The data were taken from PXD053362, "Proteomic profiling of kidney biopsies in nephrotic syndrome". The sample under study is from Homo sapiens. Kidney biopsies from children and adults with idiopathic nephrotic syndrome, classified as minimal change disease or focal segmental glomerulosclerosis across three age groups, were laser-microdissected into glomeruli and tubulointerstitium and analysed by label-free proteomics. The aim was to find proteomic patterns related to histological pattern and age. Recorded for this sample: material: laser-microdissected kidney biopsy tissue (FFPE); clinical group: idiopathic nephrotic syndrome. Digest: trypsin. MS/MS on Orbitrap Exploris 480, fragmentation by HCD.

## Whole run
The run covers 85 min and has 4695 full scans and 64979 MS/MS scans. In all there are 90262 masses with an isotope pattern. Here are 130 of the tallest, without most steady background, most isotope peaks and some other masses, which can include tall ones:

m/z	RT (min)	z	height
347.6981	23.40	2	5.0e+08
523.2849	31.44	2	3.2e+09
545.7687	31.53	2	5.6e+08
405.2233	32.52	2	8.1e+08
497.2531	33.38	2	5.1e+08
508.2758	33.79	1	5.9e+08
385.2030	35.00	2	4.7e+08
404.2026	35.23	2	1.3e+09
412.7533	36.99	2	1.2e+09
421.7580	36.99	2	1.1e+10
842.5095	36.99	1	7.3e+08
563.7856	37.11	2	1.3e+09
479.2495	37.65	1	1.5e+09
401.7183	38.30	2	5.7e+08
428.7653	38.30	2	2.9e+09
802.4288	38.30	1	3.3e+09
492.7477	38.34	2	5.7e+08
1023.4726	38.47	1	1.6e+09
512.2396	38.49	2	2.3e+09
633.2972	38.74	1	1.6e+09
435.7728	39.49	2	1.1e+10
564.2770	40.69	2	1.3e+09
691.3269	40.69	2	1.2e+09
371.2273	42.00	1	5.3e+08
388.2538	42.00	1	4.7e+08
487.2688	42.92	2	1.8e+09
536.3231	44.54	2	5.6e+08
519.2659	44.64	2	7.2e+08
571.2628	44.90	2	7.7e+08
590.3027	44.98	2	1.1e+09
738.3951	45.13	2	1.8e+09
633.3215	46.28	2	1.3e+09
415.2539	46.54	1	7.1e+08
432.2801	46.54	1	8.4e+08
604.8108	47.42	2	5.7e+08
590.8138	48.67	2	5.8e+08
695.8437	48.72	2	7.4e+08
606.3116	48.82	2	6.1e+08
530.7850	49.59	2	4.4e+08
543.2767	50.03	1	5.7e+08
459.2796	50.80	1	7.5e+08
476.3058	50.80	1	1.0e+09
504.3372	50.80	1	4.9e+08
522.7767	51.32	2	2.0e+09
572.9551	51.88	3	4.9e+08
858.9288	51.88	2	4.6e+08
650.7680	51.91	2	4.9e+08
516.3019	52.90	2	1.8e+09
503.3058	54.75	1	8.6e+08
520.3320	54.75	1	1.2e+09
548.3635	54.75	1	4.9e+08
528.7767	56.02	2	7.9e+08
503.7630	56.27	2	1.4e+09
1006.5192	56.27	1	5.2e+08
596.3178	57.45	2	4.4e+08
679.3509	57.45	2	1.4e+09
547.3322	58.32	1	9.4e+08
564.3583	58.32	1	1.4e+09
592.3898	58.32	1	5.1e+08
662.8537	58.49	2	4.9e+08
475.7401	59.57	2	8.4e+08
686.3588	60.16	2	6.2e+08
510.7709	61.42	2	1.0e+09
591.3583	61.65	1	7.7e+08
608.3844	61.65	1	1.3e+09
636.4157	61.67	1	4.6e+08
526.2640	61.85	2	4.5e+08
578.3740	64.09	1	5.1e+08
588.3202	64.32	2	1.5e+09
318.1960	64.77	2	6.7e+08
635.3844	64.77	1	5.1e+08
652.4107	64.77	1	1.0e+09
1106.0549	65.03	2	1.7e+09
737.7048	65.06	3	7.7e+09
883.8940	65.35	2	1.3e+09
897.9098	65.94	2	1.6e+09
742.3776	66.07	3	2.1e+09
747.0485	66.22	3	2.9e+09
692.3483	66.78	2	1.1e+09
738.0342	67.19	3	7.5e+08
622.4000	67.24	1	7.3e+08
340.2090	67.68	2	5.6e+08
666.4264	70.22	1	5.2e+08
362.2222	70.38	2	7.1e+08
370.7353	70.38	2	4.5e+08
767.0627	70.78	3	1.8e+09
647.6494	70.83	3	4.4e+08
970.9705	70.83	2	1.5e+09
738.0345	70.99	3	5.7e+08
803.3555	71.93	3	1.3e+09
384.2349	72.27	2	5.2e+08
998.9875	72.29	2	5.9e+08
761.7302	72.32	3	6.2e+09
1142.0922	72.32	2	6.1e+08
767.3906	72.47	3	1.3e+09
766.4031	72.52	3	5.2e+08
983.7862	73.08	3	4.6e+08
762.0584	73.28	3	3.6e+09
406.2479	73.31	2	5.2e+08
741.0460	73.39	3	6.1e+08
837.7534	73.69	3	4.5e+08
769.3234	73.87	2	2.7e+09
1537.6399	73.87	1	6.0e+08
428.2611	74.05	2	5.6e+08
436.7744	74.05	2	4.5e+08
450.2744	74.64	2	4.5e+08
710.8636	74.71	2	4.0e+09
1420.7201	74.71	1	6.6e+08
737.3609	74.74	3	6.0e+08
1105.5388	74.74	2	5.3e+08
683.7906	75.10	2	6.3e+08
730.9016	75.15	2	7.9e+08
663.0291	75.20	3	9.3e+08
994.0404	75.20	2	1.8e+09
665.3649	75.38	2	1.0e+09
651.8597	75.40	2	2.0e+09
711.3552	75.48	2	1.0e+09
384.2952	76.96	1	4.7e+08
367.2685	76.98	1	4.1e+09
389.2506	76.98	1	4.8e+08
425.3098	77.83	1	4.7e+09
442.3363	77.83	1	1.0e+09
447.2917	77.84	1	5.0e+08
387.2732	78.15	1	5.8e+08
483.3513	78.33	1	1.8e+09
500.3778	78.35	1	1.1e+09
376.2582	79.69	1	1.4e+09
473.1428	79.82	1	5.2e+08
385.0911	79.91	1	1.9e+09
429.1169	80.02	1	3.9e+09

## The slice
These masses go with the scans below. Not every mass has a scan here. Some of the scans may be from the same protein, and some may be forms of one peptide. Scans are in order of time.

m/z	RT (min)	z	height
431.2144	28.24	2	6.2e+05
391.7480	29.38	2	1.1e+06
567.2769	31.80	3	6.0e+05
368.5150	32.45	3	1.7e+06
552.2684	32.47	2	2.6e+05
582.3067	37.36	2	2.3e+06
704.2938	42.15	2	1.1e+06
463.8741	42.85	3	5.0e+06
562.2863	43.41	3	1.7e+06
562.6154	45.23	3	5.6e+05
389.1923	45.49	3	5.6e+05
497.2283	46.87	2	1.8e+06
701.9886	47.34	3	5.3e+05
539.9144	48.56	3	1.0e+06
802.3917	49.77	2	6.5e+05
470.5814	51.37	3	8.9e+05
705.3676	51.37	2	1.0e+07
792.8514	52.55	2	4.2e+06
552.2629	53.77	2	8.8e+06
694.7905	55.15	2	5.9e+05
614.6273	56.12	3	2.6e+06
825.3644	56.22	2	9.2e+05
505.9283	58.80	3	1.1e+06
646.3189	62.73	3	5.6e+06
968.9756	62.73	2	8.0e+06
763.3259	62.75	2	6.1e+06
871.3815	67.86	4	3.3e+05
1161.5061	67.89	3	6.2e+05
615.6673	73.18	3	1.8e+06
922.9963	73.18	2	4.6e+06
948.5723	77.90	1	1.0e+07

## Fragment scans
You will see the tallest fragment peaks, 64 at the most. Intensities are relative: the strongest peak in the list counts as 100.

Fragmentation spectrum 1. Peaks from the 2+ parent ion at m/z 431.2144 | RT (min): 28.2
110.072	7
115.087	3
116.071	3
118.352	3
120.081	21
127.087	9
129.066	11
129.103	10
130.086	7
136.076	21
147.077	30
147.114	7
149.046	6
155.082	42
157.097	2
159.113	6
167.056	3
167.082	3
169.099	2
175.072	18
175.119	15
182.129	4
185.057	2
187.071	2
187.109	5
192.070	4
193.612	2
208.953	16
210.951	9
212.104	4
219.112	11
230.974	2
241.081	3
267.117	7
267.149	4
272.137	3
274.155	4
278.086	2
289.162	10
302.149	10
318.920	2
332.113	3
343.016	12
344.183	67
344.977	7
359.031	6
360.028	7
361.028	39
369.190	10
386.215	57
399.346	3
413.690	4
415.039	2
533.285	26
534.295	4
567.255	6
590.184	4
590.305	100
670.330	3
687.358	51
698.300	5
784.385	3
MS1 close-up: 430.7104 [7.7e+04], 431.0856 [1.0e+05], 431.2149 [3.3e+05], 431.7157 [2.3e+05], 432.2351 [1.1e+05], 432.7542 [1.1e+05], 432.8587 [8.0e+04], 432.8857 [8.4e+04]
First choice: SSPGFPNR - 99%
Protein: Cubilin (CUBN, O60494)
Fragment ions:
immonium F 120.081
internal PG-CO 127.087
a2 147.077
internal PG 155.082
b2 175.072
y1 175.119
internal PN 212.104
y4²⁺ 267.149
y2-NH3 272.137
y2 289.162
internal PGF 302.149
y6²⁺ 344.183
y3-NH3 369.190
y3 386.215
y4 533.285
y5 590.305
y6-NH3 670.330
y6 687.358

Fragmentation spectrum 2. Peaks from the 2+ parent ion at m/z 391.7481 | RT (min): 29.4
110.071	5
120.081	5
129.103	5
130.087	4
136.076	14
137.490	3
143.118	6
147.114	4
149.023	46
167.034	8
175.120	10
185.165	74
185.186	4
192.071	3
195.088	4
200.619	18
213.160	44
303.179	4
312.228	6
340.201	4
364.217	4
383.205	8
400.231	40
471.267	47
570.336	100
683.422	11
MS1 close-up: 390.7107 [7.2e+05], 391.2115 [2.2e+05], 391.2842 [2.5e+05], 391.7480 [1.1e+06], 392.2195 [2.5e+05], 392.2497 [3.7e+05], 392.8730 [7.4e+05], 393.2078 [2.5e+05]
First choice: VLVAPAGR - 99%
Protein: Cubilin (CUBN, O60494)
Fragment ions:
y1 175.120
a2 185.165
y4²⁺ 200.619
b2 213.160
y3 303.179
b3 312.228
y4-NH3 383.205
y4 400.231
y5 471.267
y6 570.336
y7 683.422

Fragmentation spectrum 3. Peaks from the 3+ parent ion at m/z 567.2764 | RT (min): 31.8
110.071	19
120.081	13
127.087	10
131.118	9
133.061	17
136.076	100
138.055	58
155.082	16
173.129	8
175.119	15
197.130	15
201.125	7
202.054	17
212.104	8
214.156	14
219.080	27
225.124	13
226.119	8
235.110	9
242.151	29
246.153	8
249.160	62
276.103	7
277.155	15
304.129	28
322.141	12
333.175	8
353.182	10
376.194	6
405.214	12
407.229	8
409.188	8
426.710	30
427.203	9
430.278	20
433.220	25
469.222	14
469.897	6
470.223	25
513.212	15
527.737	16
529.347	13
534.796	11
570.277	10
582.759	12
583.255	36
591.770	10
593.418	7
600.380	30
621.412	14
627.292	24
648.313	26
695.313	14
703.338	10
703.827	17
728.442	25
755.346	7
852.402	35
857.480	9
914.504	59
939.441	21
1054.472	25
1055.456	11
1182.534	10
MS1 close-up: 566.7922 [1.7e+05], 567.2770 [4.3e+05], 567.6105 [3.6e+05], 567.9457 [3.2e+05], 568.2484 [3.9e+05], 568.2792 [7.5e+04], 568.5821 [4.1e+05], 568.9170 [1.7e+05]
First choice: YLQLQDSPQGHGNSR - 99%
Protein: Cubilin (CUBN, O60494)
Fragment ions:
immonium H 110.071
immonium Y 136.076
y1 175.119
internal LQ-CO 214.156
internal PQ 226.119
internal LQ 242.151
a2 249.160
b2 277.155
y3 376.194
b3 405.214
y8²⁺ 426.710
y4 433.220
y9²⁺ 470.223
y10²⁺ 527.737
y5 570.277
y11-H2O²⁺ 582.759
y11-NH3²⁺ 583.255
y11²⁺ 591.770
y6 627.292
y12²⁺ 648.313
y13-H2O²⁺ 703.338
y13-NH3²⁺ 703.827
y7 755.346
y8 852.402
y9 939.441
y10 1054.472
y11 1182.534

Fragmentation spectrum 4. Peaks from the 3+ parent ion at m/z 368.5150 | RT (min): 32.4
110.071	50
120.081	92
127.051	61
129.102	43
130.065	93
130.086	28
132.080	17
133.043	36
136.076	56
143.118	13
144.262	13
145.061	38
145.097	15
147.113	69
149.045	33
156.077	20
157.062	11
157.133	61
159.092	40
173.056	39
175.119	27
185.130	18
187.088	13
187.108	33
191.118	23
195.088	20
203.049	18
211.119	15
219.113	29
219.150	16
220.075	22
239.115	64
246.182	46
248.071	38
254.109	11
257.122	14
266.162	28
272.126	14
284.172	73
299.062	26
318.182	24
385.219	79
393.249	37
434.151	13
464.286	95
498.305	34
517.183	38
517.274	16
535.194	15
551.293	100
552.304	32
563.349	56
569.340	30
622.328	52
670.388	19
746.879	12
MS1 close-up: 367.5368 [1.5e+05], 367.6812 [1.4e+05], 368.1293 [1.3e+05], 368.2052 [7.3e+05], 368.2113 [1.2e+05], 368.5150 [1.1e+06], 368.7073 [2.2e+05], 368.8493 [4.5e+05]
First choice: C[Carbamidomethyl]SWTAITHK - 99%
Protein: Cubilin (CUBN, O60494)
Fragment ions:
immonium H 110.071
y1-H2O 129.102
y1-NH3 130.086
a1 133.043
y1 147.113
immonium W 159.092
a2 220.075
b2 248.071
y2-H2O 266.162
y2 284.172
y3 385.219
b3 434.151
y4 498.305
b4-H2O 517.183
b4 535.194
y5 569.340
y6 670.388

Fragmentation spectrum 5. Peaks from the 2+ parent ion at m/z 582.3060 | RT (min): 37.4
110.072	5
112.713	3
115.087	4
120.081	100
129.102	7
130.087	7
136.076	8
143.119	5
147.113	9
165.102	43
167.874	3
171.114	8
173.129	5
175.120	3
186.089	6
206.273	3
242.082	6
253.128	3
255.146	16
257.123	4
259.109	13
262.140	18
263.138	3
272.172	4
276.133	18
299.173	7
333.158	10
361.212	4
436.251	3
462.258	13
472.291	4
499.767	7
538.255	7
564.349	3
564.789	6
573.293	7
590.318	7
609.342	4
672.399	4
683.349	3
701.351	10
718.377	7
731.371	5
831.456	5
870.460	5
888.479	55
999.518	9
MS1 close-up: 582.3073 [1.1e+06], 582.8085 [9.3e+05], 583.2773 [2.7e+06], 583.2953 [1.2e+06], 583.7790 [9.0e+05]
First choice: FQGLQQTVDK - 99%
Protein: Cubilin (CUBN, O60494)
Fragment ions:
immonium F 120.081
y1-H2O 129.102
y1-NH3 130.087
internal GL-CO 143.119
y1 147.113
internal GL 171.114
internal QG 186.089
internal QQ 257.123
b2-NH3 259.109
y2 262.140
b2 276.133
internal QGL 299.173
b3 333.158
y3 361.212
y4 462.258
y9-H2O²⁺ 499.767
y5 590.318
y6-NH3 701.351
y6 718.377
y7 831.456
y8 888.479
y9-NH3 999.518

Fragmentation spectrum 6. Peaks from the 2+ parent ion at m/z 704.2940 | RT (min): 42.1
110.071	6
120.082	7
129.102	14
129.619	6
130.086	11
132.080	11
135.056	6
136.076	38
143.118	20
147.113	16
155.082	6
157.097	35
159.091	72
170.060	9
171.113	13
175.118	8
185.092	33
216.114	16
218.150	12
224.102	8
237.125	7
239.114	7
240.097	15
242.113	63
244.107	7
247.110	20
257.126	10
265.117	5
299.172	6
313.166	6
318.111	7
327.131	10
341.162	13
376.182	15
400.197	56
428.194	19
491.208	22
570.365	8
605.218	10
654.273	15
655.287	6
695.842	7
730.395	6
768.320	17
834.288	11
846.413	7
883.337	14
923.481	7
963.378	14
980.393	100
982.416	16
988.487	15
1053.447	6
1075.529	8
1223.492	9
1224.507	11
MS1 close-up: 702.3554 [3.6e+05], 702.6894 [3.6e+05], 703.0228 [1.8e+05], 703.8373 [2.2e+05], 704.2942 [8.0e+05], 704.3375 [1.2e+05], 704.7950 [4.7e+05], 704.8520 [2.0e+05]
First choice: SPGWPDNYDNDK - 99%
Protein: Cubilin (CUBN, O60494)
Fragment ions:
y1-H2O 129.102
y1-NH3 130.086
immonium Y 136.076
y1 147.113
internal PG 155.082
a2 157.097
immonium W 159.091
b2 185.092
internal GW-CO 216.114
b3-H2O 224.102
b3 242.113
internal GW 244.107
internal PDN 327.131
internal PGW 341.162
y3 376.182
a4 400.197
b4 428.194
y4 491.208
internal PDNYD 605.218
y5 654.273
y6 768.320
y7 883.337
y8-NH3 963.378
y8 980.393
y10 1223.492

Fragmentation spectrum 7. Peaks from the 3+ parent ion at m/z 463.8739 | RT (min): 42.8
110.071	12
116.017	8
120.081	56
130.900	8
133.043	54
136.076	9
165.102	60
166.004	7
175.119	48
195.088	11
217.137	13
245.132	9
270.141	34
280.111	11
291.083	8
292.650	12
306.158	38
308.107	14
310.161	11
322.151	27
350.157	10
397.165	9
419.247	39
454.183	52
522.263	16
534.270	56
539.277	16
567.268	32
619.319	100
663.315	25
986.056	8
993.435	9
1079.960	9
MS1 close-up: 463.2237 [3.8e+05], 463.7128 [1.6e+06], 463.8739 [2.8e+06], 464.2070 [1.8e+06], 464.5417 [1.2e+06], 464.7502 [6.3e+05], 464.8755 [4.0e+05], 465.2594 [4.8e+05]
First choice: C[Carbamidomethyl]VHGIC[Carbamidomethyl]EDLMR - 99%
Protein: Cubilin (CUBN, O60494)
Fragment ions:
immonium H 110.071
a1 133.043
y1 175.119
internal HG 195.088
internal LM-CO 217.137
internal LM 245.132
y2 306.158
b3 397.165
y3 419.247
b4 454.183
y4 534.270
a5 539.277
b5 567.268
y5 663.315
y8 993.435

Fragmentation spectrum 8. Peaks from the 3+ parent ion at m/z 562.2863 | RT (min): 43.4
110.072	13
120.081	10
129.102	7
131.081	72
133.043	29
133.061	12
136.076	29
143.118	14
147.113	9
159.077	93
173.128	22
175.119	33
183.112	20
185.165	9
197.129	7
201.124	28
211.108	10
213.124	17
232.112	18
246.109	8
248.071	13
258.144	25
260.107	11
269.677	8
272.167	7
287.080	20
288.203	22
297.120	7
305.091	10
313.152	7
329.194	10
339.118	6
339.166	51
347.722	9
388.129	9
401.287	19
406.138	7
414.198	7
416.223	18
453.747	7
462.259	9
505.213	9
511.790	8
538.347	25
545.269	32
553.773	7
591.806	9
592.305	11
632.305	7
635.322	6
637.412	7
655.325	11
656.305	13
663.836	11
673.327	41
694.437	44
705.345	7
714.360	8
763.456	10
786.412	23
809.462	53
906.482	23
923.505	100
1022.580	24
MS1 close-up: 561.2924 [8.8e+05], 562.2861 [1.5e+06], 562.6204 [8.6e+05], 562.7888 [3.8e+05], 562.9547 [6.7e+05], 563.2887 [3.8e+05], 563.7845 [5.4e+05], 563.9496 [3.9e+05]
First choice: SAVTGSC[Carbamidomethyl]VNDGVHIIR - 99%
Protein: Cubilin (CUBN, O60494)
Fragment ions:
immonium H 110.072
a2 131.081
immonium C(cam) 133.043
b2 159.077
internal VT-CO 173.128
y1 175.119
internal VT-H2O 183.112
internal VT 201.124
internal C[Carbamidomethyl]V-CO 232.112
internal TGS 246.109
internal SC[Carbamidomethyl] 248.071
b3 258.144
internal C[Carbamidomethyl]V 260.107
y4²⁺ 269.677
internal GSC[Carbamidomethyl]-H2O 287.080
y2 288.203
internal GSC[Carbamidomethyl] 305.091
y6²⁺ 347.722
y3 401.287
internal TGSC[Carbamidomethyl] 406.138
y8-NH3²⁺ 453.747
y8²⁺ 462.259
y9²⁺ 511.790
y4 538.347
y10²⁺ 591.806
y10²⁺ isotope 592.305
y11²⁺ 635.322
y5 637.412
y12-NH3²⁺ 655.325
y12²⁺ 663.836
y6 694.437
y13-H2O²⁺ 705.345
y13²⁺ 714.360
y7 809.462
y8-NH3 906.482
y8 923.505
y9 1022.580

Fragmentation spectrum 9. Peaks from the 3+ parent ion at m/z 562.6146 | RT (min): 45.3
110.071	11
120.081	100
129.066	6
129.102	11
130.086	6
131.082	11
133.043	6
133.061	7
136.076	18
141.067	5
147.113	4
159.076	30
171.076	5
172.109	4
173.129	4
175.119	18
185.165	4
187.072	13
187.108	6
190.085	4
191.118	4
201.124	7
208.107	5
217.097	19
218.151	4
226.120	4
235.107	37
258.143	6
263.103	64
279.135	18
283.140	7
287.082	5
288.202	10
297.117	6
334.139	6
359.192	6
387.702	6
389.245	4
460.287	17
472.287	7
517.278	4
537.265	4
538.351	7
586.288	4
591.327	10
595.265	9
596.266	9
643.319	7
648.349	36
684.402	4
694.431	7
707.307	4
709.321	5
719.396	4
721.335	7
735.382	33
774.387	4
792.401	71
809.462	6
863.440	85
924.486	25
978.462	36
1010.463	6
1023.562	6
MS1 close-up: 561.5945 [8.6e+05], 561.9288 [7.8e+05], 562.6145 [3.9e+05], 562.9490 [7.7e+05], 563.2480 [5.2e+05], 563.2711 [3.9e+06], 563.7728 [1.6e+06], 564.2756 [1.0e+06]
Against scan 8, this peptide measures about 0.98 Da heavier. The peaks in common include that scan's b2, b3, y1, y2, y4, y6 and y7. Shifted by that mass: that scan's y8 to 924.486, y9 to 1023.562.
First choice: SAVTGSC[Carbamidomethyl]VN[Deamidated]DGVHIIR - 99%
Protein: Cubilin (CUBN, O60494)
Fragment ions:
immonium H 110.071
a2 131.082
immonium C(cam) 133.043
b2-H2O 141.067
b2 159.076
y1 175.119
b3 258.143
y2 288.202
b4 359.192
y4 538.351
y6 694.431
y7 809.462
y8 924.486
y9 1023.562

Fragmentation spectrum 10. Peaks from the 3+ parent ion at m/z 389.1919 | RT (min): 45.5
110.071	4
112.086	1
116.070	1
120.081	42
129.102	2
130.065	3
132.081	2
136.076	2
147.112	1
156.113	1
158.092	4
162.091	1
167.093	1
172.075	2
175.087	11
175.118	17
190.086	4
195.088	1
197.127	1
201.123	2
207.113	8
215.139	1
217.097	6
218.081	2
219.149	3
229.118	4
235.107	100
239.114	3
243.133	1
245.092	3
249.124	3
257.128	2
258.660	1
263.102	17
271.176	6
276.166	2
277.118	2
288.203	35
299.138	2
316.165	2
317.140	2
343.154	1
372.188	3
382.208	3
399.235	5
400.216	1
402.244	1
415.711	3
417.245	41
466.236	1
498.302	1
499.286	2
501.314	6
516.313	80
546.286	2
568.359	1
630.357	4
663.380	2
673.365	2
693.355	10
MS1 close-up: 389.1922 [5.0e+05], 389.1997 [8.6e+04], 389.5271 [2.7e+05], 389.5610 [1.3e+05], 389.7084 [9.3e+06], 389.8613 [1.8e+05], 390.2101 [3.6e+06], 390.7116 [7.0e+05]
First choice: SFTHFELER - 65% / SFTHFEELR - 35%
The peaks leave doubt about the order of one residue pair.
Protein: Cubilin (CUBN, O60494), if the peptide is right
Fragment ions, taking the likeliest candidate:
immonium H 110.071
immonium R-NH3 112.086
immonium F 120.081
y1-NH3 158.092
y1 175.118
a2 207.113
internal EL-CO 215.139
b2-H2O 217.097
b2 235.107
internal TH 239.114
internal EL 243.133
internal FT 249.124
internal FE 277.118
y3-H2O 399.235
y3-NH3 400.216
y6²⁺ 415.711
y3 417.245
y7²⁺ 466.236
y4 546.286
y5 693.355

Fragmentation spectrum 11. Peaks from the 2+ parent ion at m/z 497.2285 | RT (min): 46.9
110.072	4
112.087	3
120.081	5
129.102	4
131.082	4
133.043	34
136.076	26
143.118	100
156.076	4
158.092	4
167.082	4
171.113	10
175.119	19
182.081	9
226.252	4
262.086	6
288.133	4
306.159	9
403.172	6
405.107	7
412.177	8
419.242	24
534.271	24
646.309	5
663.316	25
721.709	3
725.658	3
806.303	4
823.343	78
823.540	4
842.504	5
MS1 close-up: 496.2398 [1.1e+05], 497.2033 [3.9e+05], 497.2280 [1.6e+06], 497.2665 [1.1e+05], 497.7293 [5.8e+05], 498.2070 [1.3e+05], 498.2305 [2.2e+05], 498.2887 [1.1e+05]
Relative to scan 7, the neutral mass is about 396.16 Da lighter. Shared peaks include that scan's y1, y2, y3, y4 and y5. Moved by the same mass: that scan's b5 to 171.113 (b2 here).
First choice: GIC[Carbamidomethyl]EDLMR - 99%
Protein: Cubilin (CUBN, O60494)
Fragment ions:
immonium R-NH3 112.087
immonium C(cam) 133.043
a2 143.118
y1-NH3 158.092
b2 171.113
y1 175.119
y2 306.159
y6-H2O²⁺ 403.172
internal C[Carbamidomethyl]ED 405.107
y6²⁺ 412.177
y3 419.242
y4 534.271
y5 663.316
y6 823.343

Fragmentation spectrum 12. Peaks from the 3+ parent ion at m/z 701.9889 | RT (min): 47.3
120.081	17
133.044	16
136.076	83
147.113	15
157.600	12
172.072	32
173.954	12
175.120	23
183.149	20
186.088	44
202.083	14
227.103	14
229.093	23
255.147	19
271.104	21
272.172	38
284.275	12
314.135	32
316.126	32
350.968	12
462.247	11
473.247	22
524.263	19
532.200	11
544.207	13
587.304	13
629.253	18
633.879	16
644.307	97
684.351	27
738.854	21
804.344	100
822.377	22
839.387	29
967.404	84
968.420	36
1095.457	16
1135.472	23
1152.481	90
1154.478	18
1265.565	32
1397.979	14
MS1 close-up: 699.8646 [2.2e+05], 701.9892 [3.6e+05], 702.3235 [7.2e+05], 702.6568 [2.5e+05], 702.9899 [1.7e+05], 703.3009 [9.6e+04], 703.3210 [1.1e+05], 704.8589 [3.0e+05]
First choice: NGGSPESPIIGQYC[Carbamidomethyl]GNSNPR - 99%
Protein: Cubilin (CUBN, O60494)
Fragment ions:
immonium C(cam) 133.044
immonium Y 136.076
b2 172.072
y1 175.120
internal GQ 186.088
internal NS 202.083
internal PE 227.103
b3 229.093
y2-NH3 255.147
y2 272.172
internal SPE 314.135
b4 316.126
y4 473.247
b7 629.253
y6 644.307
y7 804.344
b9 839.387
y8 967.404
y9 1095.457
y10-NH3 1135.472
y10 1152.481
y11 1265.565

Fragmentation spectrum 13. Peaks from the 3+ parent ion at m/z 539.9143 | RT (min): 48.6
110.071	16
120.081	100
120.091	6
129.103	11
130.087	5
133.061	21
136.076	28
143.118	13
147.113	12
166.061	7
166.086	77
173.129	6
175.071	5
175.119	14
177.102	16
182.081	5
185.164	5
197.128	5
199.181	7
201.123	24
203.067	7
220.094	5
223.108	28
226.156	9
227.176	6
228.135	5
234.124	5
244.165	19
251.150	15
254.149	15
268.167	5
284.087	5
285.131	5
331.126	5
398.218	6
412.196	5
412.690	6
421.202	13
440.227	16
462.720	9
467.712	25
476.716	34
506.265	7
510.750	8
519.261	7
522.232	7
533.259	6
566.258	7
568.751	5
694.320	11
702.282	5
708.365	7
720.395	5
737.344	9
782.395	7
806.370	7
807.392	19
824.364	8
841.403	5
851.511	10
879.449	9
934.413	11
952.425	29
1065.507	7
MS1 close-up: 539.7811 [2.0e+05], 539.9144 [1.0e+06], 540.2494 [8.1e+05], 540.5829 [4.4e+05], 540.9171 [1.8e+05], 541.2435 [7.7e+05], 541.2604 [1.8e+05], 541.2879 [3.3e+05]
First choice: IHFHSDSQISDQGF - 99%
Protein: Cubilin (CUBN, O60494)
Fragment ions:
immonium H 110.071
immonium F 120.081
y1 166.086
internal IS-CO 173.129
internal SD-CO 175.071
internal IS 201.123
internal SD 203.067
y2 223.108
b2 251.150
internal DSQ 331.126
b3 398.218
b7²⁺ 412.690
b8-H2O²⁺ 467.712
b8²⁺ 476.716
b9²⁺ 533.259
b6 737.344
b7 824.364
b8-H2O 934.413
b8 952.425
b9 1065.507

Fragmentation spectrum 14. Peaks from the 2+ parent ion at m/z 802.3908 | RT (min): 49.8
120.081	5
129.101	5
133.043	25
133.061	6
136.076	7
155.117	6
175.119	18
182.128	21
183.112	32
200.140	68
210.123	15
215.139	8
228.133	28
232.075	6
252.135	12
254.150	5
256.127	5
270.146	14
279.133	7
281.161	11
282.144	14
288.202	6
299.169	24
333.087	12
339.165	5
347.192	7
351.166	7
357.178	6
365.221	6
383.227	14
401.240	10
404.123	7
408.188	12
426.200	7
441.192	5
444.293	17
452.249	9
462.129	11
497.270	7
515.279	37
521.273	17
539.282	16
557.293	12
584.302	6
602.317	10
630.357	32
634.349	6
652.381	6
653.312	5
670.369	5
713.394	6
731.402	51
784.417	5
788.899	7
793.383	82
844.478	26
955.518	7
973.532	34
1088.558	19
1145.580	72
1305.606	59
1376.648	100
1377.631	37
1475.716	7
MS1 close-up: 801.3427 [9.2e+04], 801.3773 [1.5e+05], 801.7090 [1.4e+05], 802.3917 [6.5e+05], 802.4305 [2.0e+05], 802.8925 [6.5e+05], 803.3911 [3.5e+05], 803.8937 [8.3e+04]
First choice: QVAC[Carbamidomethyl]GDELTGEGVIR - 99%
Protein: Cubilin (CUBN, O60494)
Fragment ions:
immonium C(cam) 133.043
y1 175.119
a2 200.140
b2-H2O 210.123
internal LT 215.139
b2 228.133
internal AC[Carbamidomethyl] 232.075
b3-H2O 281.161
b3-NH3 282.144
y2 288.202
b3 299.169
internal C[Carbamidomethyl]GD 333.087
internal AC[Carbamidomethyl]GD 404.123
b4-H2O 441.192
y4 444.293
internal C[Carbamidomethyl]GDE 462.129
y6 630.357
y12²⁺ 653.312
y7-H2O 713.394
y7 731.402
parent-H2O²⁺ 793.383
y9-H2O 955.518
y9 973.532
y10 1088.558
y11 1145.580
y12 1305.606
y13 1376.648
y14 1475.716

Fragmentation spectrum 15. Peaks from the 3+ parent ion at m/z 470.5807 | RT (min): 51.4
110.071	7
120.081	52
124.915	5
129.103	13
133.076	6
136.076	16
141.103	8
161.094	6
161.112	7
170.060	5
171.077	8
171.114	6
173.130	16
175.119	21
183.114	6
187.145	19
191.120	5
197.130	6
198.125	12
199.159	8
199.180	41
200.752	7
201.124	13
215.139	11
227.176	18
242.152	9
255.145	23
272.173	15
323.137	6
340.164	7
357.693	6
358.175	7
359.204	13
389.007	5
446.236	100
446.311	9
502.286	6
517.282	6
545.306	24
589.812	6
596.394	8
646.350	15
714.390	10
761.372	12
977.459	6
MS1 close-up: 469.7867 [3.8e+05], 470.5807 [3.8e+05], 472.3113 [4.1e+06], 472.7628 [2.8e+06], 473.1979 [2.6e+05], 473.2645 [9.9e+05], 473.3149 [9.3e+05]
First choice: ILTSSFDTVSSPR - 99%
Protein: Cubilin (CUBN, O60494)
Fragment ions:
immonium F 120.081
internal TV-CO 173.130
y1 175.119
internal TV-H2O 183.114
internal LT-CO 187.145
internal LT-H2O 197.130
a2 199.180
internal TV 201.124
internal LT 215.139
b2 227.176
y2-NH3 255.145
y2 272.173
y3 359.204
y4 446.236
b5 502.286
y5 545.306
y6 646.350
y7 761.372
y9-H2O 977.459

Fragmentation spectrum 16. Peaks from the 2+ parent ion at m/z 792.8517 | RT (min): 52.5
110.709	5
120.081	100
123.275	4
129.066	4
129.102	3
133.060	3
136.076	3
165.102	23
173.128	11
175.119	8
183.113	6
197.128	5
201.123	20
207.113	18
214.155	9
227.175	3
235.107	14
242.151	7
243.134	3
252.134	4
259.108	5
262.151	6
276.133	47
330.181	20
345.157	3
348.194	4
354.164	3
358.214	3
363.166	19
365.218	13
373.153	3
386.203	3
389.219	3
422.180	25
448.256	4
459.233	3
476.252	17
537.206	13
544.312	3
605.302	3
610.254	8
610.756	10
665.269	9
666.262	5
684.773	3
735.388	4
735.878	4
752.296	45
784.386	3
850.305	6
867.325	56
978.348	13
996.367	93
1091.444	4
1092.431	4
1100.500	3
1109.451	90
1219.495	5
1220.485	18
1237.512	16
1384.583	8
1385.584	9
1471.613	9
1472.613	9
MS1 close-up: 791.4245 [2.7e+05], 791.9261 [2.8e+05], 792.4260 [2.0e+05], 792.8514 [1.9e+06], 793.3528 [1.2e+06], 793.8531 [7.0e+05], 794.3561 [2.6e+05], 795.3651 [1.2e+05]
First choice: ISFQLEDSQDC[Carbamidomethyl]SR - 99%
Protein: Cubilin (CUBN, O60494)
Fragment ions:
immonium F 120.081
a2 173.128
y1 175.119
b2-H2O 183.113
b2 201.123
internal SF-CO 207.113
internal QL-CO 214.155
internal SF 235.107
internal QL 242.151
internal LE 243.134
y2 262.151
internal FQ 276.133
b3-H2O 330.181
internal SFQ-H2O 345.157
b3 348.194
internal SFQ 363.166
internal FQL 389.219
y3 422.180
a4 448.256
b4 476.252
y4 537.206
y10-H2O²⁺ 610.254
y10-H2O²⁺ isotope 610.756
y5 665.269
y6 752.296
y7-NH3 850.305
y7 867.325
y8-H2O 978.348
y8 996.367
y9-H2O 1091.444
y9-NH3 1092.431
y9 1109.451
y10-H2O 1219.495
y10-NH3 1220.485
y10 1237.512
y11 1384.583
y11 isotope 1385.584
y12 1471.613
y12 isotope 1472.613

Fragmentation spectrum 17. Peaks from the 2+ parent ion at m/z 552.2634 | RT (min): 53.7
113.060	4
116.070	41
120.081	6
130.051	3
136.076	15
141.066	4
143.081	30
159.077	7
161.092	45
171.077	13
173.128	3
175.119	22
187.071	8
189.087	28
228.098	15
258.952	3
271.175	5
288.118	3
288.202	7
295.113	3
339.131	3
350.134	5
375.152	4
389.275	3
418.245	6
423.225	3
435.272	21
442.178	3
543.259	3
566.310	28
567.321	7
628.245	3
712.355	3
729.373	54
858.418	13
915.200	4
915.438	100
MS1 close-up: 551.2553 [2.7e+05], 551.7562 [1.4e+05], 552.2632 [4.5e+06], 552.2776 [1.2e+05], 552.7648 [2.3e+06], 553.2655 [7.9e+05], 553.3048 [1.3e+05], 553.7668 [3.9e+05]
First choice: STGEYMFIR - 99%
Protein: Cubilin (CUBN, O60494)
Fragment ions:
immonium F 120.081
immonium Y 136.076
internal TG-H2O 141.066
internal TG 159.077
a2 161.092
b2-H2O 171.077
y1 175.119
internal GE 187.071
b2 189.087
b3-H2O 228.098
y2-NH3 271.175
internal TGE 288.118
y2 288.202
internal YM 295.113
internal GEY 350.134
b4 375.152
y3-NH3 418.245
y3 435.272
internal YMF 442.178
parent-H2O²⁺ 543.259
y4 566.310
y5-NH3 712.355
y5 729.373
y6 858.418
y7 915.438

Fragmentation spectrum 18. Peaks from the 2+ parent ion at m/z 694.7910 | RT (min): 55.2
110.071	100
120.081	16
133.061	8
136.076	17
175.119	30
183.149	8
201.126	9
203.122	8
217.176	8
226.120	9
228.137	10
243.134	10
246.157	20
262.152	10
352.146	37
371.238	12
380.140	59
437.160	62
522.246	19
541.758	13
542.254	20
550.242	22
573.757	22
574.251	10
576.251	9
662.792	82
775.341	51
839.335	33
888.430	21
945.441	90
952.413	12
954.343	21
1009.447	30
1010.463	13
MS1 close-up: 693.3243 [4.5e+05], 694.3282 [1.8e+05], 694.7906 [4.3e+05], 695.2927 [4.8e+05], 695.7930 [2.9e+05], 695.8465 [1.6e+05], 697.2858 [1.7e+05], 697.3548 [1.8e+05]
First choice: C[Pyro-carbamidomethyl]VHGIC[Carbamidomethyl]EDLM[Oxidation]R - 75% / something unlisted - 25%
Protein: Cubilin (CUBN, O60494), if the peptide is right
Fragment ions:
immonium H 110.071
y1 175.119
a3 352.146
y3-CH4SO 371.238
b3 380.140
b4 437.160
a5 522.246
y9-CH4SO²⁺ 541.758
b5 550.242
y9²⁺ 573.757
parent-CH4SO²⁺ 662.792
y6-CH4SO 775.341
y6 839.335
y8-CH4SO 945.441
y7 952.413
b8 954.343
y8 1009.447

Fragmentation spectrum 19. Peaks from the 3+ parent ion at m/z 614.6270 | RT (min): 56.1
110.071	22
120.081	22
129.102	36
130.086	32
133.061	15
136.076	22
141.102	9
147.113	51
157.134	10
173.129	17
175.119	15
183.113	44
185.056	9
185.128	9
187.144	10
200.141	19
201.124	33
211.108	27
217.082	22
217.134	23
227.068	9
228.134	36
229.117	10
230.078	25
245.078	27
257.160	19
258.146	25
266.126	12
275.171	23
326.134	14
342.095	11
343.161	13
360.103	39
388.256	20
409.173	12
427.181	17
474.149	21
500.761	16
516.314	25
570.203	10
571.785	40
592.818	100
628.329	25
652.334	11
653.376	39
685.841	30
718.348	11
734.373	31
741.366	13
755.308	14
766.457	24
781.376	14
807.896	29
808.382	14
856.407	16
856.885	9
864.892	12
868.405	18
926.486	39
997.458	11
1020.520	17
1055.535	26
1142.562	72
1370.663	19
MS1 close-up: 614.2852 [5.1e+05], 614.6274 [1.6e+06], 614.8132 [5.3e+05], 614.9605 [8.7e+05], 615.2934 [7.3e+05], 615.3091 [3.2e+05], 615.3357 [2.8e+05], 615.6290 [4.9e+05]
First choice: LNDEDLSEC[Carbamidomethyl]LHQIQK - 99%
Protein: Cubilin (CUBN, O60494)
Fragment ions:
immonium H 110.071
y1-H2O 129.102
y1-NH3 130.086
y1 147.113
internal LS-CO 173.129
internal LS-H2O 183.113
a2 200.141
internal LS 201.124
b2-NH3 211.108
internal SE 217.082
internal DE-H2O 227.068
b2 228.134
internal DL 229.117
internal ND 230.078
internal DE 245.078
y2-H2O 257.160
y2-NH3 258.146
internal HQ 266.126
y2 275.171
b3-NH3 326.134
internal DED-H2O 342.095
b3 343.161
internal DED 360.103
y3 388.256
internal NDED 474.149
y4 516.314
b5-NH3 570.203
y9²⁺ 571.785
y10²⁺ 628.329
y5 653.376
y11²⁺ 685.841
y6 766.457
y14²⁺ 864.892
y7 926.486
y8 1055.535
y9 1142.562
y11 1370.663

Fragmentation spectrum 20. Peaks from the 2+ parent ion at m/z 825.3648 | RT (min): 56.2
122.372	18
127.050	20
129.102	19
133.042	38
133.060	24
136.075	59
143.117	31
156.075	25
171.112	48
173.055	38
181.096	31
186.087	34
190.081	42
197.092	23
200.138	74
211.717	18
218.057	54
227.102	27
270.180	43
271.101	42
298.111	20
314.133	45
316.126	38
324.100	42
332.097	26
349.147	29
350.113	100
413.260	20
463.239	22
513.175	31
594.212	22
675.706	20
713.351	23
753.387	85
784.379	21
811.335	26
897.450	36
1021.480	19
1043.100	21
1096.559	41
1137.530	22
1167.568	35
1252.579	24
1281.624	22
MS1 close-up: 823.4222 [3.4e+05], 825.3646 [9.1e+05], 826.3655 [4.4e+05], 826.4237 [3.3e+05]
Against scan 12, the neutral mass is about 454.23 Da lighter. Recurring here: that scan's b4. Moved by the same mass: scan 12's y6 to 190.081 (y2 here), y7 to 350.113 (y3 here), y8 to 513.175 (y4 here), y11 to 811.335 (y7 here).
First choice: NGGSPESPIIGQYC[Carbamidomethyl]GN - 90%
Protein: Cubilin (CUBN, O60494)
Fragment ions:
immonium C(cam) 133.042
y1 133.060
immonium Y 136.075
y2-NH3 173.055
y2 190.081
b4-H2O 298.111
internal SPE 314.133
b4 316.126
internal GQY 349.147
y3 350.113
y4 513.175
y7 811.335
y9 1021.480

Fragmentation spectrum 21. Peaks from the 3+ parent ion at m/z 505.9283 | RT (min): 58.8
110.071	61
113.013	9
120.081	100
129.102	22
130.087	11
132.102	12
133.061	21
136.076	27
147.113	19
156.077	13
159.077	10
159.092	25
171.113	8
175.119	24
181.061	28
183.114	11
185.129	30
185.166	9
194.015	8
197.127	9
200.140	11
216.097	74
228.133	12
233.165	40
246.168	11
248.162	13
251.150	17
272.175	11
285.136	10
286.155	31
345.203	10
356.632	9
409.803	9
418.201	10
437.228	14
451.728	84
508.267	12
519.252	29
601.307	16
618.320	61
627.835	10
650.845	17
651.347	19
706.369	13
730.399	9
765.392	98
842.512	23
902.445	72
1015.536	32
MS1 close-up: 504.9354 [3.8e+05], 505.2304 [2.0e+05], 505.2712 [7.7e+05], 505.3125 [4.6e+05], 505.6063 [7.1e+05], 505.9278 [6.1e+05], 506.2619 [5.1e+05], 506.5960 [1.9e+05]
First choice: SQVWIHFVTNER - 99%
Protein: Cubilin (CUBN, O60494)
Fragment ions:
immonium H 110.071
immonium F 120.081
immonium W 159.092
y1 175.119
internal QV-CO 200.140
b2 216.097
internal QV 228.133
internal IH 251.150
internal HF 285.136
y2-H2O 286.155
y3 418.201
internal WIH 437.228
y7²⁺ 451.728
y8²⁺ 508.267
y4 519.252
y9²⁺ 601.307
y5 618.320
y10²⁺ 650.845
y10²⁺ isotope 651.347
y11-NH3²⁺ 706.369
y6 765.392
y7 902.445
y8 1015.536

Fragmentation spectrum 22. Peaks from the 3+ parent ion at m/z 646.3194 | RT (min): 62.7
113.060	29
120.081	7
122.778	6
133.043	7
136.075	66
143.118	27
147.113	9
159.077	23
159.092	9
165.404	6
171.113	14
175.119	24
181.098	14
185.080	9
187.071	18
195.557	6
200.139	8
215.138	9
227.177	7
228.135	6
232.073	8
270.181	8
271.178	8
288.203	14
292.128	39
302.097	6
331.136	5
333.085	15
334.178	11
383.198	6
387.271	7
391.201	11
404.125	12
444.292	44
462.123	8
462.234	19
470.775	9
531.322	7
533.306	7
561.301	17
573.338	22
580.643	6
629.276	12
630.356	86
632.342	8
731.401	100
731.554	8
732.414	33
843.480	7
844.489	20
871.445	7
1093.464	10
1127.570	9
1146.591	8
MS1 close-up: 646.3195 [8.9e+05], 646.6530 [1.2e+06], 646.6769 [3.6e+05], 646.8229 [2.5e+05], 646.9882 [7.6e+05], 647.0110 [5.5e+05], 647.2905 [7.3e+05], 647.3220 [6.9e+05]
Compared with scan 14, this peptide measures about 333.17 Da heavier. Shared peaks include that scan's y1, y2, y4, y6 and y7. Shifted by that mass: scan 14's b2 to 561.301 (b5 here), b3 to 632.342 (b6 here).
First choice: AVYQVAC[Carbamidomethyl]GDELTGEGVIR - 99%
Protein: Cubilin (CUBN, O60494)
Fragment ions:
immonium C(cam) 133.043
immonium Y 136.075
a2 143.118
internal TG 159.077
b2 171.113
y1 175.119
internal GE 187.071
internal QV-CO 200.139
internal LT 215.138
internal QV 228.135
internal AC[Carbamidomethyl] 232.073
internal GVI 270.181
y2-NH3 271.178
y2 288.203
internal YQ 292.128
internal GDE 302.097
internal C[Carbamidomethyl]GD 333.085
b3 334.178
y3 387.271
internal AC[Carbamidomethyl]GD 404.125
y4 444.292
b4 462.234
a5 533.306
b5 561.301
y5 573.338
y6 630.356
b6 632.342
y7 731.401
y8 844.489
b10 1093.464
y11-H2O 1127.570

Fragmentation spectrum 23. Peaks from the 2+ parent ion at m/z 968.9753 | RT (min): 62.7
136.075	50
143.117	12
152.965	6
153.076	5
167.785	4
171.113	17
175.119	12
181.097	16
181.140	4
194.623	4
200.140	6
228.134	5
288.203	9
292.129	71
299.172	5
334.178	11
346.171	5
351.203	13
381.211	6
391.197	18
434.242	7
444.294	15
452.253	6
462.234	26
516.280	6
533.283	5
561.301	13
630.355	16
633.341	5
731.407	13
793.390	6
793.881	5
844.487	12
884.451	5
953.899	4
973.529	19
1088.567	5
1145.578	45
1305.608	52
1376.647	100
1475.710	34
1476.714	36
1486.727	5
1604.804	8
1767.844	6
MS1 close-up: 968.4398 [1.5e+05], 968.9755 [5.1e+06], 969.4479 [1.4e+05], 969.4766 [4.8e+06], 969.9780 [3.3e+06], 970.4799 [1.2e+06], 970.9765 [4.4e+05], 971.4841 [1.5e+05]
Same neutral mass as scan 22, at another charge and at about the same time. Recurring here: that scan's b4, b5, y1, y2, y4, y6, y7 and y8.
First choice: AVYQVAC[Carbamidomethyl]GDELTGEGVIR - 99%
Protein: Cubilin (CUBN, O60494)
Fragment ions:
immonium Y 136.075
a2 143.117
b2 171.113
y1 175.119
internal QV-CO 200.140
internal QV 228.134
y2 288.203
internal YQ 292.129
internal QVA 299.172
b3 334.178
internal VYQ 391.197
a4 434.242
y4 444.294
b4 462.234
b5 561.301
y6 630.355
y7 731.407
y15-H2O²⁺ 793.390
y15-NH3²⁺ 793.881
y8 844.487
y9 973.529
y10 1088.567
y11 1145.578
y12 1305.608
y13 1376.647
y14 1475.710
y14 isotope 1476.714

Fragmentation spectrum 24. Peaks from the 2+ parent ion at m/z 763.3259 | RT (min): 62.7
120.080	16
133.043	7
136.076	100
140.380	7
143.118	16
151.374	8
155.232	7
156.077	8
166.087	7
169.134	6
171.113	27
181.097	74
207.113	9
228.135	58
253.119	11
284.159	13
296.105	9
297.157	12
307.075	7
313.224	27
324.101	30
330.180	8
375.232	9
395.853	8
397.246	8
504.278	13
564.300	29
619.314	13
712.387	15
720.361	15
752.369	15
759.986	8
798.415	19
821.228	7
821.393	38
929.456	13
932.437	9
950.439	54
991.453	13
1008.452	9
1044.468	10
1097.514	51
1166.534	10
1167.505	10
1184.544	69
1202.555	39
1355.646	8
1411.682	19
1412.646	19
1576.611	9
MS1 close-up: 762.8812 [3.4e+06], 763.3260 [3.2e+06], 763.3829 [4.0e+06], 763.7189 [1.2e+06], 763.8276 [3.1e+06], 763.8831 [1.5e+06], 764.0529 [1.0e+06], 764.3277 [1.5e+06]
First choice: YC[Carbamidomethyl]GTDMPHPITSF - 99%
Protein: Cubilin (CUBN, O60494)
Fragment ions:
immonium F 120.080
immonium C(cam) 133.043
immonium Y 136.076
y1 166.087
y2 253.119
a2 296.105
b2 324.101
y5 564.300
y7 798.415
y8 929.456
y9 1044.468
y11-H2O 1184.544
y11 1202.555

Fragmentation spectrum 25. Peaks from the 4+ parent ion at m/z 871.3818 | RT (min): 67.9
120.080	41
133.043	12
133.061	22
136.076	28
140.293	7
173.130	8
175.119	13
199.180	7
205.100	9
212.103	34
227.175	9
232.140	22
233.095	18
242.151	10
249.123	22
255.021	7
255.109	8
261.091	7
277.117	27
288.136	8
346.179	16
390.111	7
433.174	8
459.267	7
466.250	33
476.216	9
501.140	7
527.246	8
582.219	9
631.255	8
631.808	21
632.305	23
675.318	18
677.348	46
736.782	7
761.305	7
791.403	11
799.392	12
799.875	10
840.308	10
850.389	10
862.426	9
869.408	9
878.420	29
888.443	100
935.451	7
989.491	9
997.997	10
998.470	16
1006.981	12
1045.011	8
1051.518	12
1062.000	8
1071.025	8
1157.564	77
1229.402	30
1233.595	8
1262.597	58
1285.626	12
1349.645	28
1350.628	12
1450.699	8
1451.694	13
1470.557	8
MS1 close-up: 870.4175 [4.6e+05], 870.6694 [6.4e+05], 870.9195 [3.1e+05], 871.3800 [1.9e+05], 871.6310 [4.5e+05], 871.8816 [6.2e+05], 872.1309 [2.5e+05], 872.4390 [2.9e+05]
First choice: FESSMEEC[Carbamidomethyl]GGDLQGSIGTFTSPNYPNPNPHGR - 99%
Protein: Cubilin (CUBN, O60494)
Fragment ions:
immonium F 120.080
immonium C(cam) 133.043
immonium Y 136.076
y1 175.119
internal PN 212.103
y2 232.140
internal ME-CO 233.095
internal LQ 242.151
a2 249.123
internal ME 261.091
b2 277.117
b4-H2O 433.174
y4 466.250
b5 582.219
y11²⁺ 631.808
y11²⁺ isotope 632.305
y12²⁺ 675.318
y6 677.348
y7 791.403
y14²⁺ 799.392
b7 840.308
y16-H2O²⁺ 869.408
y16²⁺ 878.420
y8 888.443
y19-NH3²⁺ 998.470
y19²⁺ 1006.981
y9 1051.518
y20-H2O²⁺ 1062.000
y20²⁺ 1071.025
b11 1229.402
y24-NH3²⁺ 1233.595
y11 1262.597
y12 1349.645
y13 1450.699
y13 isotope 1451.694
b13 1470.557

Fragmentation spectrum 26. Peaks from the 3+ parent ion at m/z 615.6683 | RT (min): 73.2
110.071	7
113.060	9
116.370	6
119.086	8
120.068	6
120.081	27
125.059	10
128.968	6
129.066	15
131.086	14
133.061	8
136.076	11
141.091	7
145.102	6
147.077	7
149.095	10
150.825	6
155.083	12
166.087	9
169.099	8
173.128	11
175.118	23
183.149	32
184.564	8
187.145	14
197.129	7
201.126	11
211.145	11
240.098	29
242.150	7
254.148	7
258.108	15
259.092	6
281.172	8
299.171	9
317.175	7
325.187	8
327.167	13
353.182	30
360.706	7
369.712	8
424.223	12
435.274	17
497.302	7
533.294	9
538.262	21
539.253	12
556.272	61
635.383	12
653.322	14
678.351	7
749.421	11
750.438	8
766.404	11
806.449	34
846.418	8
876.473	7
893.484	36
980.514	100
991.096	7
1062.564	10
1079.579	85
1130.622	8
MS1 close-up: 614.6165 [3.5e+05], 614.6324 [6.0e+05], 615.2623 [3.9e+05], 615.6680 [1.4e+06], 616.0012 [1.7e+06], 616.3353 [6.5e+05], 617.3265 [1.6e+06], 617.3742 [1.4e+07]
First choice: EQLANPIVSSGNSLFLR - 99%
Protein: Cubilin (CUBN, O60494)
Fragment ions:
immonium F 120.081
y1 175.118
internal PI-CO 183.149
internal PI 211.145
b2-H2O 240.098
internal QL 242.150
b2 258.108
internal LAN 299.171
internal NPI 325.187
b3-H2O 353.182
b4-H2O 424.223
y3 435.274
b5-H2O 538.262
b5 556.272
y5 635.383
b6 653.322
y6 749.421
b7 766.404
y7 806.449
y8 893.484
y9 980.514
y10-NH3 1062.564
y10 1079.579

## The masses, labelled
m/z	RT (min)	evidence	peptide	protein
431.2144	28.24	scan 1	SSPGFPNR	CUBN
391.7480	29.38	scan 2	VLVAPAGR	CUBN
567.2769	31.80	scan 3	YLQLQDSPQGHGNSR	CUBN
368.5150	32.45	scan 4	C[Carbamidomethyl]SWTAITHK	CUBN
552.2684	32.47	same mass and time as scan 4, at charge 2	C[Carbamidomethyl]SWTAITHK	CUBN
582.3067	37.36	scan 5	FQGLQQTVDK	CUBN
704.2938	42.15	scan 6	SPGWPDNYDNDK	CUBN
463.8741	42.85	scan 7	C[Carbamidomethyl]VHGIC[Carbamidomethyl]EDLMR	CUBN
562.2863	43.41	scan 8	SAVTGSC[Carbamidomethyl]VNDGVHIIR	CUBN
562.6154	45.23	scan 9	SAVTGSC[Carbamidomethyl]VN[Deamidated]DGVHIIR	CUBN
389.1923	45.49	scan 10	SFTHFELER (uncertain)	CUBN, if the peptide is right
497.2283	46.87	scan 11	GIC[Carbamidomethyl]EDLMR	CUBN
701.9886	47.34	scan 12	NGGSPESPIIGQYC[Carbamidomethyl]GNSNPR	CUBN
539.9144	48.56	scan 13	IHFHSDSQISDQGF	CUBN
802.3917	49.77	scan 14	QVAC[Carbamidomethyl]GDELTGEGVIR	CUBN
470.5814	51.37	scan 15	ILTSSFDTVSSPR	CUBN
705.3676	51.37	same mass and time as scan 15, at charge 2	ILTSSFDTVSSPR	CUBN
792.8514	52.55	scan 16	ISFQLEDSQDC[Carbamidomethyl]SR	CUBN
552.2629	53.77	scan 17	STGEYMFIR	CUBN
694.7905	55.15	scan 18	C[Pyro-carbamidomethyl]VHGIC[Carbamidomethyl]EDLM[Oxidation]R (uncertain)	CUBN, if the peptide is right
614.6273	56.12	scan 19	LNDEDLSEC[Carbamidomethyl]LHQIQK	CUBN
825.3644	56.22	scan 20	NGGSPESPIIGQYC[Carbamidomethyl]GN	CUBN
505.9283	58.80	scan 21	SQVWIHFVTNER	CUBN
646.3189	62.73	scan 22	AVYQVAC[Carbamidomethyl]GDELTGEGVIR	CUBN
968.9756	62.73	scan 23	AVYQVAC[Carbamidomethyl]GDELTGEGVIR	CUBN
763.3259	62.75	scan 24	YC[Carbamidomethyl]GTDMPHPITSF	CUBN
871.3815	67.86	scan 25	FESSMEEC[Carbamidomethyl]GGDLQGSIGTFTSPNYPNPNPHGR	CUBN
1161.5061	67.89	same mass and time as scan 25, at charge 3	FESSMEEC[Carbamidomethyl]GGDLQGSIGTFTSPNYPNPNPHGR	CUBN
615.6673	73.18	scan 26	EQLANPIVSSGNSLFLR	CUBN
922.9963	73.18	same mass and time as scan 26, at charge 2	EQLANPIVSSGNSLFLR	CUBN
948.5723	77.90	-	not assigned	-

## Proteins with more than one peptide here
- Scans 1, 2, 3, 4, 5, 6, 7, 8, 9, 11, 12, 13, 14, 15, 16, 17, 19, 20, 21, 22, 23, 24, 25 and 26: 22 peptides of Cubilin (CUBN, O60494). These scans cover residues 73-87, 124-133, 225-235, 682-695, 811-828, 1403-1410, 1584-1600, 1624-1636, 1696-1708, 1781-1793, 2064-2072, 2445-2476, 2663-2674, 2751-2770, 2831-2839, 2971-2986, 3336-3350, 3408-3419 and 3540-3547 of its 3623 residues. Scans 10 and 18 may belong here too.